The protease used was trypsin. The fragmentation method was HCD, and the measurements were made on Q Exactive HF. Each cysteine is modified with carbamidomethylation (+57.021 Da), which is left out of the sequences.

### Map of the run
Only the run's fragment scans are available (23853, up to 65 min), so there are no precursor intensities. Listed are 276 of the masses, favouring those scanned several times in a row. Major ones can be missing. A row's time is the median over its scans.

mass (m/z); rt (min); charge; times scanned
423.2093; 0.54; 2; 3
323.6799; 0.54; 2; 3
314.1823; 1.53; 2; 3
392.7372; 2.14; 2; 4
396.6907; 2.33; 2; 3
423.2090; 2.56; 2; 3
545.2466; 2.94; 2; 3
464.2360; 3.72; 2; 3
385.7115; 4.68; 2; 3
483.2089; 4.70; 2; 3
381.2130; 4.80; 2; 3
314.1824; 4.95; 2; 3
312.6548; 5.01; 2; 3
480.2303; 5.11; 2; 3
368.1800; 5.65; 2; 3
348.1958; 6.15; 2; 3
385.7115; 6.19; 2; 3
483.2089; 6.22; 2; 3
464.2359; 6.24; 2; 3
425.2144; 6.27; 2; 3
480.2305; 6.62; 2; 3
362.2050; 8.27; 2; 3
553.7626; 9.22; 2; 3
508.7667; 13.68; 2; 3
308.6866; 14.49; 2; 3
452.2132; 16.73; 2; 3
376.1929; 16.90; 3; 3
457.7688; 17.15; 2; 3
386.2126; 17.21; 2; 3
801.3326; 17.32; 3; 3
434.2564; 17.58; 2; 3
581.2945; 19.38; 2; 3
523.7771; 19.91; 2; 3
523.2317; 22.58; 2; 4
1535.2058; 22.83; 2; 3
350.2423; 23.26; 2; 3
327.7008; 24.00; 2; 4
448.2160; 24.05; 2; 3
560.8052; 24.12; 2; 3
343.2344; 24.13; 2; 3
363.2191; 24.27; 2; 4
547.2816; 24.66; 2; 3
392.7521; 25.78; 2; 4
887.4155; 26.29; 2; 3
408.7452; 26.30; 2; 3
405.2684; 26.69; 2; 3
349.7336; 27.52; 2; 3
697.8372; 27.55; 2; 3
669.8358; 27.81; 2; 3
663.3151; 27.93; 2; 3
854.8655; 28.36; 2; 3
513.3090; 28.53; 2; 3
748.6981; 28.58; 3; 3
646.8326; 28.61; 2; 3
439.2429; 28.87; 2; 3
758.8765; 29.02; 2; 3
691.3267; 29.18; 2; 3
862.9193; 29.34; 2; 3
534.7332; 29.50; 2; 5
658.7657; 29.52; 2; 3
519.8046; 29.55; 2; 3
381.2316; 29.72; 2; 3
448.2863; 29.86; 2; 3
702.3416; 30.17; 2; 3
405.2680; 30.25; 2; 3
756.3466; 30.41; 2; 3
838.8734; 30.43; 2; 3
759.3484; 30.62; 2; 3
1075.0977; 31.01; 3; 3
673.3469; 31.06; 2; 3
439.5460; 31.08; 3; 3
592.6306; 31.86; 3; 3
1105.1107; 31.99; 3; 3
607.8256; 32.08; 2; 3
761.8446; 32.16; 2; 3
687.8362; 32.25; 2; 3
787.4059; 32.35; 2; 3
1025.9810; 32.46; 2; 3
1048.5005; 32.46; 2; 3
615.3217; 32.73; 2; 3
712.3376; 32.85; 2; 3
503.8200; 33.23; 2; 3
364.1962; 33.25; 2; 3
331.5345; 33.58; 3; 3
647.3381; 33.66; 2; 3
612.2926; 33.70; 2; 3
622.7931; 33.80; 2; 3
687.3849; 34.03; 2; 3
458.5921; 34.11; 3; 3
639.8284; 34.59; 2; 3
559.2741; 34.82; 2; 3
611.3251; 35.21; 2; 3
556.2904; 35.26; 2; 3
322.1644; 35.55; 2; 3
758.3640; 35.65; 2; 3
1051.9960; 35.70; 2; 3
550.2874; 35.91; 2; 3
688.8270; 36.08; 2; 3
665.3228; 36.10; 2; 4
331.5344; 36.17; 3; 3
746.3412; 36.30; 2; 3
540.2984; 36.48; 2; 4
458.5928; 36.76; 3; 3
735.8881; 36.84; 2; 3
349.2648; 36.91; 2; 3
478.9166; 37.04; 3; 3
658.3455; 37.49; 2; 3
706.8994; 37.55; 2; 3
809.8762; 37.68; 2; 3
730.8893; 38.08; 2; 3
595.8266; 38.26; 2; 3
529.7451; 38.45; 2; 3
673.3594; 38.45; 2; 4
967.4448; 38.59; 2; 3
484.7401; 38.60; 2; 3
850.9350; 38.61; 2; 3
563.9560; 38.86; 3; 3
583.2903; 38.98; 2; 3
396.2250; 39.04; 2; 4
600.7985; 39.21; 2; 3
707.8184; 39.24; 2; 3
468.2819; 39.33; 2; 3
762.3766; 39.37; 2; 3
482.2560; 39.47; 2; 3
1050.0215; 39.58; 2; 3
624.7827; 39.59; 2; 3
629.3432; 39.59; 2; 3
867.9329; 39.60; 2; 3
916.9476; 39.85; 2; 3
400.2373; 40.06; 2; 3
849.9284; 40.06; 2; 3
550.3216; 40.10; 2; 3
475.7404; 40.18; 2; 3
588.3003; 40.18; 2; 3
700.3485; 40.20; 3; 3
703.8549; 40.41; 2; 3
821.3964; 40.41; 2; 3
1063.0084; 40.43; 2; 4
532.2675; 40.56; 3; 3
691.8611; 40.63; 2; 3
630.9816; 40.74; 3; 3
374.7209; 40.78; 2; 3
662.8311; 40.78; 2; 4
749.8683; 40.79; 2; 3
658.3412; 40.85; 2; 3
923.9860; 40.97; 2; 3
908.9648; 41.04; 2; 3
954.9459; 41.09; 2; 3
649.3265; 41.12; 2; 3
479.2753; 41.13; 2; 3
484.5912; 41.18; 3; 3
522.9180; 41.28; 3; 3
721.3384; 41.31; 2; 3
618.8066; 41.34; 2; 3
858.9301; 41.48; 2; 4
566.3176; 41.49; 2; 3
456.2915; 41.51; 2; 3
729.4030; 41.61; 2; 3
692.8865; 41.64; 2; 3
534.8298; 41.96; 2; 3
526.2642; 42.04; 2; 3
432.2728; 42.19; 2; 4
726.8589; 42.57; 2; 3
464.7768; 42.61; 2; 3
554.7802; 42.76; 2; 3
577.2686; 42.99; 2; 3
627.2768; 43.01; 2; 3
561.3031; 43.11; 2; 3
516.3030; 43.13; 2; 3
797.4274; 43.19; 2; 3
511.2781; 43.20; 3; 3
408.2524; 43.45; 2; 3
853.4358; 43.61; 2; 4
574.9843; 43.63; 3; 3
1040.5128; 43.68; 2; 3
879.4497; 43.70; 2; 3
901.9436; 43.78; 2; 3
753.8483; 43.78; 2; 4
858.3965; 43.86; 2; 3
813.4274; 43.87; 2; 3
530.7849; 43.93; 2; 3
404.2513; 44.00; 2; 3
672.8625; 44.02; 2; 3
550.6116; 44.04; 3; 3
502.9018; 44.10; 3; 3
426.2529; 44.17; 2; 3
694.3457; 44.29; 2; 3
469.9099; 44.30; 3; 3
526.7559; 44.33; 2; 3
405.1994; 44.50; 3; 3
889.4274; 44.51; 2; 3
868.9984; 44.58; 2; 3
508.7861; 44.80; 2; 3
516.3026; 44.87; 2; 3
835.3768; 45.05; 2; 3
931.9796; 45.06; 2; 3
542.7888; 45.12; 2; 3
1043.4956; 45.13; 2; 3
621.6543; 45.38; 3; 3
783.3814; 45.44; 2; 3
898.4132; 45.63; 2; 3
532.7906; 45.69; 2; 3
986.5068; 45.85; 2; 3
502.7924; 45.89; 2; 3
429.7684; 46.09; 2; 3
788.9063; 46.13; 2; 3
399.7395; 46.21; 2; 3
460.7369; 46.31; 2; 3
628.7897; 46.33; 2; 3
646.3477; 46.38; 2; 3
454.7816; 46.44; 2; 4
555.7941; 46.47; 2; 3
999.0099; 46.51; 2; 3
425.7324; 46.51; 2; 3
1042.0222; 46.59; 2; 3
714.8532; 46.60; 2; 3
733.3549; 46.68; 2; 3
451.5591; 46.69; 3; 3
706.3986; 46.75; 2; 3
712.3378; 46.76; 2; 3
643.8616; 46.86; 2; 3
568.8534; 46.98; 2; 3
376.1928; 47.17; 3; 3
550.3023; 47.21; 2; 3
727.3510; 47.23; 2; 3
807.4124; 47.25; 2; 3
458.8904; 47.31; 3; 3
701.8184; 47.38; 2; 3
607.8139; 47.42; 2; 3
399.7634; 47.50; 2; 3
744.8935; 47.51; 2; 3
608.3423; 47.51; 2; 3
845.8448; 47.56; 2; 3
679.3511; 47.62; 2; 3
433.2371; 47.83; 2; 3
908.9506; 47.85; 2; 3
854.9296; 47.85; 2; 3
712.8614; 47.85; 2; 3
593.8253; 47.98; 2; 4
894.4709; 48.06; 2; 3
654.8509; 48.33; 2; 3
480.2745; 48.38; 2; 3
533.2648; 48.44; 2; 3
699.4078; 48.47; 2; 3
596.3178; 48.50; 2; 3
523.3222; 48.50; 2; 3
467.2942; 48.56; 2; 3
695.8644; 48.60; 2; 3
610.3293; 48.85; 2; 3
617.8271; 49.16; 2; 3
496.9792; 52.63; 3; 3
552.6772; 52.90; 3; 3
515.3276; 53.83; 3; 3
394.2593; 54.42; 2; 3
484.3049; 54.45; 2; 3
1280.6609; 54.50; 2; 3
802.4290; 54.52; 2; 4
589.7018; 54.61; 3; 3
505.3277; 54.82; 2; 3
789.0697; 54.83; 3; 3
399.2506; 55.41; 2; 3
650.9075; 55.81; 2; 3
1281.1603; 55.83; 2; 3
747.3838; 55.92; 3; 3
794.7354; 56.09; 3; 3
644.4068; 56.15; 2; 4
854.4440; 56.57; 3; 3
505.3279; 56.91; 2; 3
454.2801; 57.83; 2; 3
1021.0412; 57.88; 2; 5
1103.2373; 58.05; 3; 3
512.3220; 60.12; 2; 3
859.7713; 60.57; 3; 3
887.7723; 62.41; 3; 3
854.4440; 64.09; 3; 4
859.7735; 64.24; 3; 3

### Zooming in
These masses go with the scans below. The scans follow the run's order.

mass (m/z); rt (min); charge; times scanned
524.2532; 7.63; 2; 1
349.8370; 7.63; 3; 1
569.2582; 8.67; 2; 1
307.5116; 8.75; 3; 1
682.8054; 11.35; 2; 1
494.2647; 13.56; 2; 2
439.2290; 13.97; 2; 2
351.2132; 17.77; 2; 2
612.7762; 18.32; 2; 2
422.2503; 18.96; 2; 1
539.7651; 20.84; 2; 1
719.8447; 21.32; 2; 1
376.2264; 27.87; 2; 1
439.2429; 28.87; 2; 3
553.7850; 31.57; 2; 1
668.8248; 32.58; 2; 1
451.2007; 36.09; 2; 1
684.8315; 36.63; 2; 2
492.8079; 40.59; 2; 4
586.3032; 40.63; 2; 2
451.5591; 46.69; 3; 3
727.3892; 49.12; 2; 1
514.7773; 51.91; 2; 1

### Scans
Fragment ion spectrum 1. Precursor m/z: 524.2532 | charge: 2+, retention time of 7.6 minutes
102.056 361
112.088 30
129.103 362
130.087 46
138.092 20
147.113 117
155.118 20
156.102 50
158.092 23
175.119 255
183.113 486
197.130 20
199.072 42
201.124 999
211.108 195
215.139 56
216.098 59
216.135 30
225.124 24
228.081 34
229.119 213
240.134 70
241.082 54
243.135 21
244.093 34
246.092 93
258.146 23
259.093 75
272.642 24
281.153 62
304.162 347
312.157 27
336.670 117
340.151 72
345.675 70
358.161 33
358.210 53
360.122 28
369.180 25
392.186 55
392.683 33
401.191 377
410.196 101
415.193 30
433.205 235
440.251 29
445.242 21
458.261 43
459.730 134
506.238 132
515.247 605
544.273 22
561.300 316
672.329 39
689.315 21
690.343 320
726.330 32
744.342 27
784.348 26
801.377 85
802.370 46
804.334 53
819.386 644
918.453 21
ID: EVEEKEER (prob. 0.99)
Fragment ions: 201.12: a2, 819.39: y6, 515.25: p-H2O²⁺, 401.19: y6-H2O²⁺, 102.06: a1, 304.16: y2, 690.34: y5, 561.30: y4, 175.12: y1, 433.21: y3, 229.12: b2, 211.11: b2-H2O, 459.73: y7²⁺, 336.67: y5-H2O²⁺, 410.20: y6²⁺, 801.38: y6-H2O, 259.09: EE internal, 340.15: b3-H2O, 240.13: EK-H2O internal, 345.68: y5²⁺, 281.15: y4²⁺, 241.08: EE-H2O internal, 672.33: y5-H2O, 358.16: b3, 726.33: b6-H2O, 415.19: y3-H2O, 112.09: imm R-NH3, 744.34: b6, 272.64: y4-NH3²⁺, 158.09: y1-NH3, 258.15: EK internal, 544.27: y4-NH3, 918.45: y7

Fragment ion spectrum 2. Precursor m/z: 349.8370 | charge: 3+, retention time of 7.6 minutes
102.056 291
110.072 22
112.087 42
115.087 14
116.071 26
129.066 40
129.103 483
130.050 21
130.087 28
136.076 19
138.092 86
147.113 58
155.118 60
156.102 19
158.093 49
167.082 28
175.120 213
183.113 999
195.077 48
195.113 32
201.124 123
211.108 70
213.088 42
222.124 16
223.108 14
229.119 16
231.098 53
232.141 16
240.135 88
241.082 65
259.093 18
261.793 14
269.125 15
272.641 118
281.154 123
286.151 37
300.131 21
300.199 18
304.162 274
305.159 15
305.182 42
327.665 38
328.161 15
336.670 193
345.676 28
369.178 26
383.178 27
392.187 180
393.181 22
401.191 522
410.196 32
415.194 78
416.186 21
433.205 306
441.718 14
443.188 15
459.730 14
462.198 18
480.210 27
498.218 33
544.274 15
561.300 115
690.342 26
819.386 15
Same neutral mass as scan 1, in a different charge state and at about the same time. The peaks in common include scan 1's y3, y4, y4²⁺, y5, y5²⁺, y6, y6²⁺ and y7²⁺.
ID: EVEEKEER (prob. 0.99)
Fragment ions: 401.19: y6-H2O²⁺, 433.21: y3, 102.06: a1, 304.16: y2, 175.12: y1, 336.67: y5-H2O²⁺, 281.15: y4²⁺, 201.12: a2, 272.64: y4-NH3²⁺, 561.30: y4, 415.19: y3-H2O, 211.11: b2-H2O, 241.08: EE-H2O internal, 231.10: EE-CO internal, 158.09: y1-NH3, 112.09: imm R-NH3, 286.15: y2-H2O, 410.20: y6²⁺, 345.68: y5²⁺, 690.34: y5, 259.09: EE internal, 229.12: b2, 544.27: y4-NH3, 819.39: y6, 459.73: y7²⁺

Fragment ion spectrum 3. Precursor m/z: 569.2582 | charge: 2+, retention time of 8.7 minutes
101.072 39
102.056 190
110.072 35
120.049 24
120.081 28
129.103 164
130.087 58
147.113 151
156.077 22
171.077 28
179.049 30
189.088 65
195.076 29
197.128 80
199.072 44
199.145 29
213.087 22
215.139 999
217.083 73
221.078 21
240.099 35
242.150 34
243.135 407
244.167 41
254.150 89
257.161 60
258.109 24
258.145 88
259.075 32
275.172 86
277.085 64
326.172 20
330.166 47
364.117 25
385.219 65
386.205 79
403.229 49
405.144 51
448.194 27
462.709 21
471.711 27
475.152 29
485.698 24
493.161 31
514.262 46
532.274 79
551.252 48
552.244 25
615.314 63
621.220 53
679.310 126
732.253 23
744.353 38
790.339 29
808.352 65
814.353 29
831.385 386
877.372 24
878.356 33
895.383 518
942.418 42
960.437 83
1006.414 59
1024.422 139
ID: LESEM[+15.9949]EQQK (prob. 0.99)
Fragment ions: 215.14: a2, 895.38: y7, 243.14: b2, 831.39: y7-CH4SO, 102.06: imm E, 129.10: y1-H2O, 147.11: y1, 1024.42: y8, 679.31: y5, 258.15: y2-NH3, 275.17: y2, 532.27: y4, 386.21: y3-NH3, 217.08: ES internal, 808.35: y6, 385.22: y3-H2O, 189.09: ES-CO internal, 277.09: EM[+15.9949] internal, 615.31: y5-CH4SO, 257.16: y2-H2O, 1006.41: y8-H2O, 130.09: y1-NH3, 405.14: M[+15.9949]EQ internal, 403.23: y3, 330.17: b3, 514.26: y4-H2O, 199.07: ES-H2O internal, 101.07: imm Q, 744.35: y6-CH4SO, 240.10: EQ-H2O internal, 878.36: y7-NH3, 259.08: EM[+15.9949]-H2O internal, 493.16: ESEM[+15.9949] internal, 790.34: y6-H2O, 448.19: y7²⁺, 364.12: SEM[+15.9949] internal, 258.11: EQ internal, 877.37: y7-H2O

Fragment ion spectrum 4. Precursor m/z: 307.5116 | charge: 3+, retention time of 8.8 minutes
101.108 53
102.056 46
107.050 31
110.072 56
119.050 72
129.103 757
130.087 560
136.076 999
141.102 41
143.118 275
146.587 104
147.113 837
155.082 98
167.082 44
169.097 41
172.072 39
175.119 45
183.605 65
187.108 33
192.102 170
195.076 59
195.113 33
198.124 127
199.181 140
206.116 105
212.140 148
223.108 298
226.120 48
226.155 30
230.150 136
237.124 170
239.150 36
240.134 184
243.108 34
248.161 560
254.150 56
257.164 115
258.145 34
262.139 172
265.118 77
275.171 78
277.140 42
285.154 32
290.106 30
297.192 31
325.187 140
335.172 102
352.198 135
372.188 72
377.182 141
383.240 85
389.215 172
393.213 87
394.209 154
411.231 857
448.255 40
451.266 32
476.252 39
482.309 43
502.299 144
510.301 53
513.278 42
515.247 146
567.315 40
ID: NK[+14.0157]PGVYTK (prob. 0.85)
Fragment ions: 136.08: imm Y, 411.23: b4, 147.11: y1, 129.10: y1-H2O, 130.09: y1-NH3, 248.16: y2, 240.13: b2-NH3, 237.12: YT-CO internal, 394.21: b4-NH3, 230.15: y2-H2O, 257.16: b2, 206.12: y3²⁺, 155.08: PG internal, 393.21: y3-H2O, 383.24: a4, 265.12: YT internal, 254.15: PGV internal, 510.30: b5, 101.11: imm K, 482.31: a5, 169.10: b3-NH3²⁺, 567.32: y5, 239.15: b2-H2O, 297.19: K[+14.0157]PG internal

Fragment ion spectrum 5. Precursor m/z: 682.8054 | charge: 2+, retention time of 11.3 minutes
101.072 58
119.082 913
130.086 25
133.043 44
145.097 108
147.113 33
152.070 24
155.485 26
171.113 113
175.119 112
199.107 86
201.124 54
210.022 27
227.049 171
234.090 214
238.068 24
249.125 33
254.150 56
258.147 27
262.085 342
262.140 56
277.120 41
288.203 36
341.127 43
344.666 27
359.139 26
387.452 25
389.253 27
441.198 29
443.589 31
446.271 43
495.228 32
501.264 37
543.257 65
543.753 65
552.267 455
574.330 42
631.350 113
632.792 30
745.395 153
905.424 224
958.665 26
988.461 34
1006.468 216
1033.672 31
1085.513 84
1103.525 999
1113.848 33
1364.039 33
ID: TCPTCNGQGTIR (prob. 0.99)
Fragment ions: 1103.53: y10, 552.27: y10²⁺, 262.09: b2, 905.42: y8, 1006.47: y9, 234.09: a2, 745.40: y7, 631.35: y6, 171.11: PT-CO internal, 175.12: y1, 199.11: PT internal, 1085.51: y10-H2O, 543.75: y10-NH3²⁺, 543.26: y10-H2O²⁺, 101.07: imm Q, 133.04: imm C(cam), 341.13: b3-H2O, 446.27: y4, 574.33: y5, 288.20: y2, 988.46: y9-H2O, 495.23: y9-NH3²⁺, 389.25: y3, 359.14: b3

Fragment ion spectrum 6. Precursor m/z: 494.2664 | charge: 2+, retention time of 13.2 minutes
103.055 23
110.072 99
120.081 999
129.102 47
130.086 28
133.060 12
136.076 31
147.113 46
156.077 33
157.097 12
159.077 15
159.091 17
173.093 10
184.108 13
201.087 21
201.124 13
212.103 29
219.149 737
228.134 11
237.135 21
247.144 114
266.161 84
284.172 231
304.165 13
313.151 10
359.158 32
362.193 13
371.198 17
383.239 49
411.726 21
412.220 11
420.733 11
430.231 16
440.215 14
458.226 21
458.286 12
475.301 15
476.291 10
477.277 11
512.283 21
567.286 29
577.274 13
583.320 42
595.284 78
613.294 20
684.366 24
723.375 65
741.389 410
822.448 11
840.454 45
ID: FVGTAEVHK (prob. 0.99)
Fragment ions: 120.08: imm F, 219.15: a2, 741.39: y7, 284.17: y2, 247.14: b2, 110.07: imm H, 266.16: y2-H2O, 723.38: y7-H2O, 383.24: y3, 129.10: y1-H2O, 147.11: y1, 840.45: y8, 583.32: y5, 359.16: GTAE internal, 130.09: y1-NH3, 684.37: y6, 512.28: y4, 201.09: AE internal, 411.73: y8-H2O²⁺, 237.14: VH internal, 371.20: y7²⁺, 159.08: GT internal, 304.17: b3, 362.19: y7-H2O²⁺, 157.10: VG internal, 822.45: y8-H2O, 412.22: y8-NH3²⁺, 420.73: y8²⁺, 173.09: TA internal

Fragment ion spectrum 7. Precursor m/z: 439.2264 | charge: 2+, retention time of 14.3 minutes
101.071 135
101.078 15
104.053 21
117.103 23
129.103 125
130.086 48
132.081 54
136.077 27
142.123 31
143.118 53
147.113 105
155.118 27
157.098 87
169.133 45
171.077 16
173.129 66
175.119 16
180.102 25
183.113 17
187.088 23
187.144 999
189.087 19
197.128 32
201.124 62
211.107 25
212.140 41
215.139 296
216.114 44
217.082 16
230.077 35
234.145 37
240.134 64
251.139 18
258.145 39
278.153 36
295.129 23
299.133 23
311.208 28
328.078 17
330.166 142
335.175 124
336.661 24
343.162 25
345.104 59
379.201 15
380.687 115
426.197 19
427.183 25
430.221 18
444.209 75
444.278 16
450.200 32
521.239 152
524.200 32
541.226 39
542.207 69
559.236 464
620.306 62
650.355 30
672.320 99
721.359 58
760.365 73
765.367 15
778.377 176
ID: VGTVADGMK (prob. 0.99)
Fragment ions: 778.38: y8, 521.24: y5, 129.10: a2, 335.18: y3, 380.69: y8-H2O²⁺, 147.11: y1, 157.10: b2, 760.37: y8-H2O, 240.13: b3-H2O, 620.31: y6, 721.36: y7, 130.09: y1-NH3, 258.15: b3, 278.15: y2, 450.20: y4, 343.16: VADG internal, 104.05: imm M, 430.22: p-H2O²⁺

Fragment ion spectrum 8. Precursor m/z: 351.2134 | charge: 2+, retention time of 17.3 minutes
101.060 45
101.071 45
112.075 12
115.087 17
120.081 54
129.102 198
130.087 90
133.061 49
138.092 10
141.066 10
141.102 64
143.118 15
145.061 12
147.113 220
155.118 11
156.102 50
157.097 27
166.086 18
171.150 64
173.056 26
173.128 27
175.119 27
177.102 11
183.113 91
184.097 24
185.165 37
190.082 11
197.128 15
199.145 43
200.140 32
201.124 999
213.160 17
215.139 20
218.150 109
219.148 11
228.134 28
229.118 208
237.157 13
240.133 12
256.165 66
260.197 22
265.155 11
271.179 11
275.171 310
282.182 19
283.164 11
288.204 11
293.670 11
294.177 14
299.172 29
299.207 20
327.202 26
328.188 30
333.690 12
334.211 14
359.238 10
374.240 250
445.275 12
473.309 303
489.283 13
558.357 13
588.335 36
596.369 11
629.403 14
ID: DLVVGAK (prob. 0.95)
Fragment ions: 201.12: a2, 275.17: y3, 473.31: y5, 374.24: y4, 147.11: y1, 229.12: b2, 129.10: y1-H2O, 218.15: y2, 130.09: y1-NH3, 256.17: VVG internal, 171.15: VV-CO internal, 199.15: VV internal, 185.17: LV-CO internal, 200.14: y2-H2O, 328.19: b3, 228.13: VGA internal, 157.10: VG internal, 327.20: VVGA internal, 213.16: LV internal, 237.16: y5²⁺

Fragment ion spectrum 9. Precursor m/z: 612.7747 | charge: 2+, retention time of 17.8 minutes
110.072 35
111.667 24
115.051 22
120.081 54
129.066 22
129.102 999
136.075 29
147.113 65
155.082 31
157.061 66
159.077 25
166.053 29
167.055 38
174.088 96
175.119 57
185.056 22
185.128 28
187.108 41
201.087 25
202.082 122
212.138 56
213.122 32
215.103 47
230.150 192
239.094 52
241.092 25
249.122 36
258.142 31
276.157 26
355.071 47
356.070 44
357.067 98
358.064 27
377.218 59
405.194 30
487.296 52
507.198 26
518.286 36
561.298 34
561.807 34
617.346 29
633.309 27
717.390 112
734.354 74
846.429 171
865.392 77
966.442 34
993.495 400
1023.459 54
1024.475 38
ID: NSGTMTDIEEK (prob. 0.99)
Fragment ions: 129.10: y1-H2O, 202.08: b2, 174.09: a2, 865.39: y7, 734.35: y6, 147.11: y1, 1023.46: y9, 518.29: y4, 966.44: y8, 258.14: y2-H2O, 405.19: y3, 633.31: y5, 276.16: y2, 241.09: b3-H2O, 185.06: b2-NH3
Probable second peptide in the scan: TKFETEQALR/2 at m/z 611.83, with 175.12: y1, 230.15: b2, 377.22: b3, 487.30: y4, 717.39: y6, 846.43: y7, 993.50: y8

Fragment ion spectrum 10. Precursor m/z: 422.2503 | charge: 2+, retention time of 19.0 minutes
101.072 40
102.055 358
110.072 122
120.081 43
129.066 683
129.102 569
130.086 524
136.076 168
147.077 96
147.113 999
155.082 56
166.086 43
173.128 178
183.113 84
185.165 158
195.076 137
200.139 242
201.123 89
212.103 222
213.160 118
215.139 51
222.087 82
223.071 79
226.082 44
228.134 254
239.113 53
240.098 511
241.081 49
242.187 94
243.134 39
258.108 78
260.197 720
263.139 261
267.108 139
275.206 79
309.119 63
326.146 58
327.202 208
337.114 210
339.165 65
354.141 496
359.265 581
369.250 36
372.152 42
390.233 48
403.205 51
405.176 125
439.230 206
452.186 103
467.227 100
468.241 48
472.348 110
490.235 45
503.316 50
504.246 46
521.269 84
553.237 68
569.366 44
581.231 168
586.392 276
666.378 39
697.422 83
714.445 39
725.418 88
ID: EQNIVLK (prob. 0.99)
Fragment ions: 147.11: y1, 260.20: y2, 359.27: y3, 129.10: y1-H2O, 130.09: y1-NH3, 240.10: b2-H2O, 354.14: b3-H2O, 102.06: a1, 586.39: y5, 228.13: NI internal, 200.14: NI-CO internal, 327.20: NIV internal, 185.17: IV-CO internal, 213.16: IV internal, 472.35: y4, 467.23: b4-H2O, 242.19: y2-H2O, 697.42: y6-NH3, 258.11: b2, 241.08: b2-NH3, 569.37: y5-NH3, 372.15: b3, 101.07: imm Q, 714.45: y6

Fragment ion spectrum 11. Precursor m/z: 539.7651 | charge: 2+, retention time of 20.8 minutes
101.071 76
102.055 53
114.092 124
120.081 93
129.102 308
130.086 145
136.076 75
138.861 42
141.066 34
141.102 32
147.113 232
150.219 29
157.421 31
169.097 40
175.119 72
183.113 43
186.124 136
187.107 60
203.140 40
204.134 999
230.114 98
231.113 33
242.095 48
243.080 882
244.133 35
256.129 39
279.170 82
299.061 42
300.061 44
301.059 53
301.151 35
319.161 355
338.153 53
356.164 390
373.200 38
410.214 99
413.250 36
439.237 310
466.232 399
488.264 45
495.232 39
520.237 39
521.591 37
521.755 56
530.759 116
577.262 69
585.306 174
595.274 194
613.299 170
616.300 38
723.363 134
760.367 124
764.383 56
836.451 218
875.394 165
ID: LWLEAM[+15.9949]DGK (prob. 0.25)
Fragment ions: 204.13: y2, 319.16: y3, 129.10: y1-H2O, 147.11: y1, 875.39: b7, 130.09: y1-NH3, 186.12: y2-H2O, 760.37: b6, 530.76: p-H2O²⁺, 187.11: y2-NH3, 102.06: imm E, 413.25: b3, 301.15: y3-H2O

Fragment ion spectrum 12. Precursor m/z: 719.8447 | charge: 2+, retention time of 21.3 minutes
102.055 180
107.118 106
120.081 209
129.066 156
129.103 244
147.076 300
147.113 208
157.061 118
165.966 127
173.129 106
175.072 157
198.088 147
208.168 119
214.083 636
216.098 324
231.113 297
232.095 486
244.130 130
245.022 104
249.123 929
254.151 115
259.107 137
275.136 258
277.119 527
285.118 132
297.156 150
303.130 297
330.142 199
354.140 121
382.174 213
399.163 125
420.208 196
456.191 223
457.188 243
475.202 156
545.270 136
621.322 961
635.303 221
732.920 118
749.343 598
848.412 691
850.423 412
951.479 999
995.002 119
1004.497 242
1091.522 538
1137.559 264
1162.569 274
ID: EFASGVVNSQGTDK (prob. 0.99)
Fragment ions: 249.12: a2, 848.41: y8, 749.34: y7, 1091.52: y11, 277.12: b2, 216.10: ASG internal, 1162.57: y12, 129.10: y1-H2O, 1004.50: y10, 635.30: y6, 120.08: imm F, 147.11: y1, 330.14: b3-H2O, 420.21: y4, 102.06: a1, 198.09: ASG-H2O internal, 259.11: b2-H2O, 244.13: y2-H2O

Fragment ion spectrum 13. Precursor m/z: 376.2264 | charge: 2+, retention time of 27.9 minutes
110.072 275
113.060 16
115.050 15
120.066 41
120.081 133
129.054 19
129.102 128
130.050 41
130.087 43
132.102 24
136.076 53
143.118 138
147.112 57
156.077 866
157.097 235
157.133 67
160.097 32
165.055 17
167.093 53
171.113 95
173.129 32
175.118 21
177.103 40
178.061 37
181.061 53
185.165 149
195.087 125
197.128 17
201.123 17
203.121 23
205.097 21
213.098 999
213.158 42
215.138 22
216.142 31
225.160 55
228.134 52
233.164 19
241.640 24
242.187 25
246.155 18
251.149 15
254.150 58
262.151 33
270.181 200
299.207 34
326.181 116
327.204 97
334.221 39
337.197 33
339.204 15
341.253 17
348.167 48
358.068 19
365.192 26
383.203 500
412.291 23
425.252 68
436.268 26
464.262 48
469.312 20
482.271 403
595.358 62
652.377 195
ID: VGIVGIGH (prob. 0.99)
Fragment ions: 213.10: y2, 156.08: y1, 383.20: y4, 482.27: y5, 110.07: imm H, 157.10: b2, 270.18: b3, 652.38: y7, 185.17: IV-CO internal, 143.12: GI-CO internal, 129.10: a2, 195.09: y2-H2O, 326.18: y3, 327.20: GIVG internal, 171.11: GI internal, 595.36: y6, 228.13: GIG internal, 213.16: IV internal, 365.19: y4-H2O, 242.19: a3, 241.64: y5²⁺

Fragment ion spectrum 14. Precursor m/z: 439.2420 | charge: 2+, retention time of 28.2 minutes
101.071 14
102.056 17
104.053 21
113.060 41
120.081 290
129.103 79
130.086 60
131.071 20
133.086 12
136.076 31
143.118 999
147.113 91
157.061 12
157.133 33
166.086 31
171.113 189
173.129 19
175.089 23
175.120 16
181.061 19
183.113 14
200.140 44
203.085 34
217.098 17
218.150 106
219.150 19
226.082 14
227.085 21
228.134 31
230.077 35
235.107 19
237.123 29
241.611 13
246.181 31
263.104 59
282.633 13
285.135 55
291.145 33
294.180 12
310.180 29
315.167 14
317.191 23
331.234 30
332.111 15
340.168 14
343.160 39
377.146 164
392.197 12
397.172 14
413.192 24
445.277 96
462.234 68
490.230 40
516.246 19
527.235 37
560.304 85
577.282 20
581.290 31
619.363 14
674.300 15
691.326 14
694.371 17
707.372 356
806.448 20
ID: AVFDNLAK (prob. 0.99)
Fragment ions: 143.12: a2, 707.37: y6, 120.08: imm F, 171.11: b2, 377.15: FDN internal, 218.15: y2, 445.28: y4, 147.11: y1, 560.30: y5, 129.10: y1-H2O, 130.09: y1-NH3, 263.10: FD internal, 200.14: y2-H2O, 490.23: FDNL internal, 343.16: DNL internal, 230.08: DN internal, 228.13: NL internal, 331.23: y3, 806.45: y7, 235.11: FD-CO internal

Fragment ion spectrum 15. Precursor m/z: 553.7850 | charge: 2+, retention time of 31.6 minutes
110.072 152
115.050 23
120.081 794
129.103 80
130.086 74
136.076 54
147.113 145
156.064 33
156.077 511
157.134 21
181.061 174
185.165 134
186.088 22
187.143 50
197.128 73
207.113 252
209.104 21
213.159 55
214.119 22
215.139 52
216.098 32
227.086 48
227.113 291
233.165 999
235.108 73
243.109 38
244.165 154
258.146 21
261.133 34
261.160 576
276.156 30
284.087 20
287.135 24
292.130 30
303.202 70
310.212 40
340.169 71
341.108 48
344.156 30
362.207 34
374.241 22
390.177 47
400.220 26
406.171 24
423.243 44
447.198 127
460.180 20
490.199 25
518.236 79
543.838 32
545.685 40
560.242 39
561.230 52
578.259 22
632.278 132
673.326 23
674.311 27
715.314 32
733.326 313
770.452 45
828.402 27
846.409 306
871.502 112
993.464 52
ID: IFITNAGYAH (prob. 0.99)
Fragment ions: 233.17: a2, 120.08: imm F, 261.16: b2, 156.08: y1, 733.33: y7, 846.41: y8, 227.11: y2, 207.11: YA-CO internal, 110.07: imm H, 632.28: y6, 447.20: y4, 518.24: y5, 235.11: YA internal, 197.13: IT-H2O internal, 136.08: imm Y, 215.14: IT internal, 187.14: IT-CO internal, 390.18: y3, 243.11: NAG internal, 362.21: FIT internal, 216.10: TN internal, 715.31: y7-H2O, 344.16: TNAG internal, 292.13: AGY internal, 828.40: y8-H2O, 400.22: ITNA internal, 287.14: TNA internal, 406.17: NAGY internal, 374.24: b3, 186.09: NA internal, 209.10: y2-H2O

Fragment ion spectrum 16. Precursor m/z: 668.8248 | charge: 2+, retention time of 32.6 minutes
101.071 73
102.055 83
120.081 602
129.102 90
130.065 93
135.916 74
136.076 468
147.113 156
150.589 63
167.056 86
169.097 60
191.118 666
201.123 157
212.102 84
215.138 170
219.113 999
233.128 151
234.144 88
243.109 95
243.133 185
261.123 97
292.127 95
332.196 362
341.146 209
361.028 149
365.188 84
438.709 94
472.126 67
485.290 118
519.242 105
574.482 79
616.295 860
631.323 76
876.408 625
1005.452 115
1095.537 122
ID: AFLEPYPNEEK (prob. 0.99)
Fragment ions: 219.11: b2, 616.30: y5, 191.12: a2, 876.41: y7, 120.08: imm F, 136.08: imm Y, 332.20: b3, 341.15: PNE internal, 243.13: LE internal, 215.14: LE-CO internal, 147.11: y1, 233.13: PY-CO internal, 1005.45: y8, 519.24: y4, 261.12: PY internal, 438.71: y7²⁺, 129.10: y1-H2O, 212.10: PN internal, 102.06: imm E

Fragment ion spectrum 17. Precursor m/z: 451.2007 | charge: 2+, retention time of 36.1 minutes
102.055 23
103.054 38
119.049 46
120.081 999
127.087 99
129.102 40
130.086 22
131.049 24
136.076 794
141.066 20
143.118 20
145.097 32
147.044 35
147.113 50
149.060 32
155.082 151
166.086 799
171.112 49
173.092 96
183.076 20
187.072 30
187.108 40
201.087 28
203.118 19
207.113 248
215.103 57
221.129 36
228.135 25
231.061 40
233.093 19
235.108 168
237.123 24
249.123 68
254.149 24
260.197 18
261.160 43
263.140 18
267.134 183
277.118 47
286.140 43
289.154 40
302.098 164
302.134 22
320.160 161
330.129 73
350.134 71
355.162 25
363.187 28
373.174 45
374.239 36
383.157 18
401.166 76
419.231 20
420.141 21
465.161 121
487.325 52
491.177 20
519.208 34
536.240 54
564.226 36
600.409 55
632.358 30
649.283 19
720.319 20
ID: YADDVATF (prob. 0.99)
Fragment ions: 120.08: imm F, 166.09: y1, 136.08: imm Y, 207.11: a2, 267.13: y2, 235.11: b2, 302.10: ADD internal, 320.16: y3-H2O, 155.08: AT-H2O internal, 465.16: b4, 173.09: AT internal, 401.17: ADDV internal, 330.13: DDV internal, 350.13: b3, 249.12: y2-H2O, 215.10: DV internal, 171.11: VA internal, 286.14: DVA internal, 187.11: DV-CO internal, 231.06: DD internal, 564.23: b5, 145.10: AT-CO internal, 187.07: AD internal, 419.23: y4-H2O, 720.32: y7-H2O, 143.12: VA-CO internal, 649.28: y6-H2O

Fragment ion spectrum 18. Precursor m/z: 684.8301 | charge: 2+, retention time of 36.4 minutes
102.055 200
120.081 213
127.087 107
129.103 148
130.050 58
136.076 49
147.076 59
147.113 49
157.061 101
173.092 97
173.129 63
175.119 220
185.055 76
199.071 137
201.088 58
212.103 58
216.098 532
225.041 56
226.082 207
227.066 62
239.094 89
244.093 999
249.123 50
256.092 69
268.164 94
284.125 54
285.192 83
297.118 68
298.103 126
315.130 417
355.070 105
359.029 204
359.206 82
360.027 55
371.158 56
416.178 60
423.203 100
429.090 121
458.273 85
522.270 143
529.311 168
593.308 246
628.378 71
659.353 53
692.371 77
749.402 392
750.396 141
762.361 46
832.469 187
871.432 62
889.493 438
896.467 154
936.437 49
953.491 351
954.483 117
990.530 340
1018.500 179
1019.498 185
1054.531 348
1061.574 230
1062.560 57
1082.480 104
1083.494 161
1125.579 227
ID: NEATGFGVAVTM[+15.9949]R (prob. 0.99)
Fragment ions: 244.09: b2, 216.10: a2, 889.49: y9-CH4SO, 315.13: b3, 749.40: y7, 953.49: y9, 1054.53: y10, 990.53: y10-CH4SO, 593.31: y5, 1061.57: y11-CH4SO, 1125.58: y11, 175.12: y1, 120.08: imm F, 226.08: b2-H2O, 102.06: imm E, 832.47: y8-CH4SO, 529.31: y5-CH4SO, 896.47: y8, 522.27: y4, 298.10: b3-NH3, 423.20: y3, 173.09: AT internal, 458.27: y4-CH4SO, 359.21: y3-CH4SO, 692.37: y6, 628.38: y6-CH4SO, 297.12: b3-H2O, 227.07: b2-NH3, 416.18: b4, 201.09: EA internal

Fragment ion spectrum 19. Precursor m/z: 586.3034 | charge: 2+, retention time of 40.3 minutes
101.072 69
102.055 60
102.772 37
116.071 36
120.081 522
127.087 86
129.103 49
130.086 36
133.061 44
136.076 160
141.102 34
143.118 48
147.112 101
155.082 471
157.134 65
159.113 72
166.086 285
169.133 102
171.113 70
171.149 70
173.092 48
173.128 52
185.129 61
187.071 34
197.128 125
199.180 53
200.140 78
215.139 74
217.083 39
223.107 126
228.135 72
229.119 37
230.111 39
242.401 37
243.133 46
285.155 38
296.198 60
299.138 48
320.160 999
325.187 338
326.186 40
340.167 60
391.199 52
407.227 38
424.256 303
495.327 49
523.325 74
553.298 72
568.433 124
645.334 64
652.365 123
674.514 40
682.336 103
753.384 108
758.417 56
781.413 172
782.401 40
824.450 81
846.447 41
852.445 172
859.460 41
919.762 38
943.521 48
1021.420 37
ID: VPVQVEEAPGF (prob. 0.99)
Fragment ions: 320.16: y3, 120.08: imm F, 155.08: PG internal, 325.19: PVQ internal, 424.26: b4, 166.09: y1, 781.41: b7, 852.45: b8, 223.11: y2, 197.13: b2, 652.37: b6, 682.34: PVQVEE internal, 169.13: a2, 127.09: PG-CO internal, 824.45: a8, 200.14: VQ-CO internal, 523.33: b5, 228.14: VQ internal, 553.30: PVQVE internal, 101.07: imm Q, 296.20: b3, 102.06: imm E, 391.20: y4, 495.33: a5, 407.23: b4-NH3, 229.12: VE internal

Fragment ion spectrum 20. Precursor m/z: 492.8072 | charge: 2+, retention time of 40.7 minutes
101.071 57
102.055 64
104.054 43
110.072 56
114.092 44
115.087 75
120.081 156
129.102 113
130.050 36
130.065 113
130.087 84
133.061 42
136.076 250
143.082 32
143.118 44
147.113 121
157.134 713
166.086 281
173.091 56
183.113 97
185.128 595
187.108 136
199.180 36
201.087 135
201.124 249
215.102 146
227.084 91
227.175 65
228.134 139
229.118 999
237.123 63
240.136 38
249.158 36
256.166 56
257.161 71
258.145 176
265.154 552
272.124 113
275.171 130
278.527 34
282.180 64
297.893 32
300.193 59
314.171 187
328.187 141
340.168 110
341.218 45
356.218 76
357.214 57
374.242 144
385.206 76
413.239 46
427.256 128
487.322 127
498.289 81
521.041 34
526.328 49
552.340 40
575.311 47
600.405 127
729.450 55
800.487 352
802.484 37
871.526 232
ID: IAAEILVQK (prob. 0.99)
Fragment ions: 157.13: a2, 185.13: b2, 800.49: y7, 871.53: y8, 314.17: AEI internal, 258.15: y2-NH3, 374.24: y3, 275.17: y2, 427.26: y8-H2O²⁺, 487.32: y4, 600.41: y5, 147.11: y1, 272.12: AAE internal, 129.10: y1-H2O, 130.09: y1-NH3, 498.29: b5, 385.21: b4, 356.22: y6-H2O²⁺, 257.16: y2-H2O, 102.06: imm E, 357.21: y3-NH3, 101.07: imm Q, 256.17: b3, 729.45: y6, 341.22: LVQ internal

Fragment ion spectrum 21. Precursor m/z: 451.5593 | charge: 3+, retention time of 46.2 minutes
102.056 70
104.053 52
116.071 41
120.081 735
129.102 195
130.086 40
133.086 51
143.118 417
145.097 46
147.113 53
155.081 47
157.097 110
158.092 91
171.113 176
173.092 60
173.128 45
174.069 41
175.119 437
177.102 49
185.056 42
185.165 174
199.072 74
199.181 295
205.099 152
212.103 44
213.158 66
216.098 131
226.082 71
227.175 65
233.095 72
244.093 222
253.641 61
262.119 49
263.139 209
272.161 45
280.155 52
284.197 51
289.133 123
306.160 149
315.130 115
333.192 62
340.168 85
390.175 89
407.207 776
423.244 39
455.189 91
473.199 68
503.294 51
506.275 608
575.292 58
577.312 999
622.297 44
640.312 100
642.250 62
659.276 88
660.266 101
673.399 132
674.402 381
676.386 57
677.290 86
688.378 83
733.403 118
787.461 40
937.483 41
Against scan 18, the neutral mass is about 15.99 Da lighter. The peaks in common include scan 18's b2, b3 and y1. Shifted by that mass: that scan's y3 to 407.21, y4 to 506.28, y5 to 577.31, y6 to 676.39, y7 to 733.40.
ID: NEATGFGVAVTMR (prob. 0.99)
Fragment ions: 577.31: y5, 407.21: y3, 120.08: imm F, 506.28: y4, 175.12: y1, 143.12: VA-CO internal, 244.09: b2, 129.10: GV-CO internal, 171.11: VA internal, 205.10: GF internal, 306.16: y2, 216.10: a2, 289.13: y2-NH3, 733.40: y7, 315.13: b3, 157.10: GV internal, 660.27: b7-NH3, 455.19: b5-H2O, 158.09: y1-NH3, 659.28: b7-H2O, 677.29: b7, 233.10: TM internal, 226.08: b2-H2O, 102.06: imm E, 473.20: b5, 253.64: y4²⁺, 173.09: AT internal, 676.39: y6, 280.16: y5-H2O²⁺, 104.05: imm M, 262.12: GFG internal, 177.10: GF-CO internal, 155.08: AT-H2O internal, 145.10: AT-CO internal, 272.16: AVT internal

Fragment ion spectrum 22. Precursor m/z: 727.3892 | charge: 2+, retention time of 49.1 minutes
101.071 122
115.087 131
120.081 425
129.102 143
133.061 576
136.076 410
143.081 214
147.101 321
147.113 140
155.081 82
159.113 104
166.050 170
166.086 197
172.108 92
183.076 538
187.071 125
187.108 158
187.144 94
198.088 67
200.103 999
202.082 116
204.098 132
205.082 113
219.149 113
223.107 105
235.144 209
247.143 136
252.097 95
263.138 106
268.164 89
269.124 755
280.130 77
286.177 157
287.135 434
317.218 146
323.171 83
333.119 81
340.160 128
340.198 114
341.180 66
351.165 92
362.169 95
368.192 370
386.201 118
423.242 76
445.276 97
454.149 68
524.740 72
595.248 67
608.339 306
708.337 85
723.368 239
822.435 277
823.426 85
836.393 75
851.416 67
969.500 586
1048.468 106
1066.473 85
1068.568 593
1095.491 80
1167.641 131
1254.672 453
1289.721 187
ID: AQSVVFVDYQGIK (prob. 0.99)
Fragment ions: 200.10: b2, 269.12: b3-H2O, 1068.57: y9, 969.50: y8, 183.08: b2-NH3, 1254.67: y11, 287.14: b3, 120.08: imm F, 136.08: imm Y, 368.19: b4-H2O, 608.34: y5, 822.44: y7, 723.37: y6, 187.11: SV internal, 286.18: SVV internal, 317.22: y3, 129.10: y1-H2O, 147.11: y1, 247.14: VF internal, 1167.64: y10, 101.07: imm Q, 386.20: b4, 219.15: VF-CO internal, 159.11: SV-CO internal, 445.28: y4, 362.17: FVD internal, 172.11: a2, 268.16: SVV-H2O internal

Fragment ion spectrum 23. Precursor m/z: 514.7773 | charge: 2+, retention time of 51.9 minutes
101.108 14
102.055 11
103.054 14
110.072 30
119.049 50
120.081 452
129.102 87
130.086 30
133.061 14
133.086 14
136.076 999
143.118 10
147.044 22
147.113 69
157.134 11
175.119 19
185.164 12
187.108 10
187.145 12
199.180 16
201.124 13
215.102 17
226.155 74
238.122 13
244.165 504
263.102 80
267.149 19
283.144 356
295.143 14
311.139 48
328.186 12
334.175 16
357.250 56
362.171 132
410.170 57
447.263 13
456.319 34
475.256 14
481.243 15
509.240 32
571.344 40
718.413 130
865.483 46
ID: YFFN[+0.9840]VLPK (prob. 0.99)
Fragment ions: 136.08: imm Y, 244.17: y2, 120.08: imm F, 283.14: a2, 362.17: FN[+0.9840]V internal, 718.41: y6, 129.10: y1-H2O, 263.10: FN[+0.9840] internal, 226.16: y2-H2O, 147.11: y1, 410.17: FFN[+0.9840] internal, 357.25: y3, 311.14: b2, 865.48: y7, 571.34: y5, 456.32: y4, 509.24: FFN[+0.9840]V internal, 130.09: y1-NH3, 267.15: FF-CO internal, 215.10: N[+0.9840]V internal, 101.11: imm K, 295.14: FF internal, 475.26: FN[+0.9840]VL internal, 328.19: N[+0.9840]VL internal, 187.11: N[+0.9840]V-CO internal

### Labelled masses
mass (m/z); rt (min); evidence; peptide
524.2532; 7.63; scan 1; EVEEKEER
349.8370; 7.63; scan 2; EVEEKEER
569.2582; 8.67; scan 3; LESEM[+15.9949]EQQK
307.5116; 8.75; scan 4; NK[+14.0157]PGVYTK
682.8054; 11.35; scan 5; TCPTCNGQGTIR
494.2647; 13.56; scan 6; FVGTAEVHK
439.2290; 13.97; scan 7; VGTVADGMK
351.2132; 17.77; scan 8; DLVVGAK
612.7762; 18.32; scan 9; NSGTMTDIEEK
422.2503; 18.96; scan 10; EQNIVLK
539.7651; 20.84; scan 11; LWLEAM[+15.9949]DGK (only a guess)
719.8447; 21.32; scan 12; EFASGVVNSQGTDK
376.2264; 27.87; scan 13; VGIVGIGH
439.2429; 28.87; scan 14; AVFDNLAK
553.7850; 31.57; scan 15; IFITNAGYAH
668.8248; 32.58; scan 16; AFLEPYPNEEK
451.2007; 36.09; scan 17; YADDVATF
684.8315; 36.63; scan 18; NEATGFGVAVTM[+15.9949]R
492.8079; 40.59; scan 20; IAAEILVQK
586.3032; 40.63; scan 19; VPVQVEEAPGF
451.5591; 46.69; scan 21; NEATGFGVAVTMR
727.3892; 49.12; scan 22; AQSVVFVDYQGIK
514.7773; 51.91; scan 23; YFFN[+0.9840]VLPK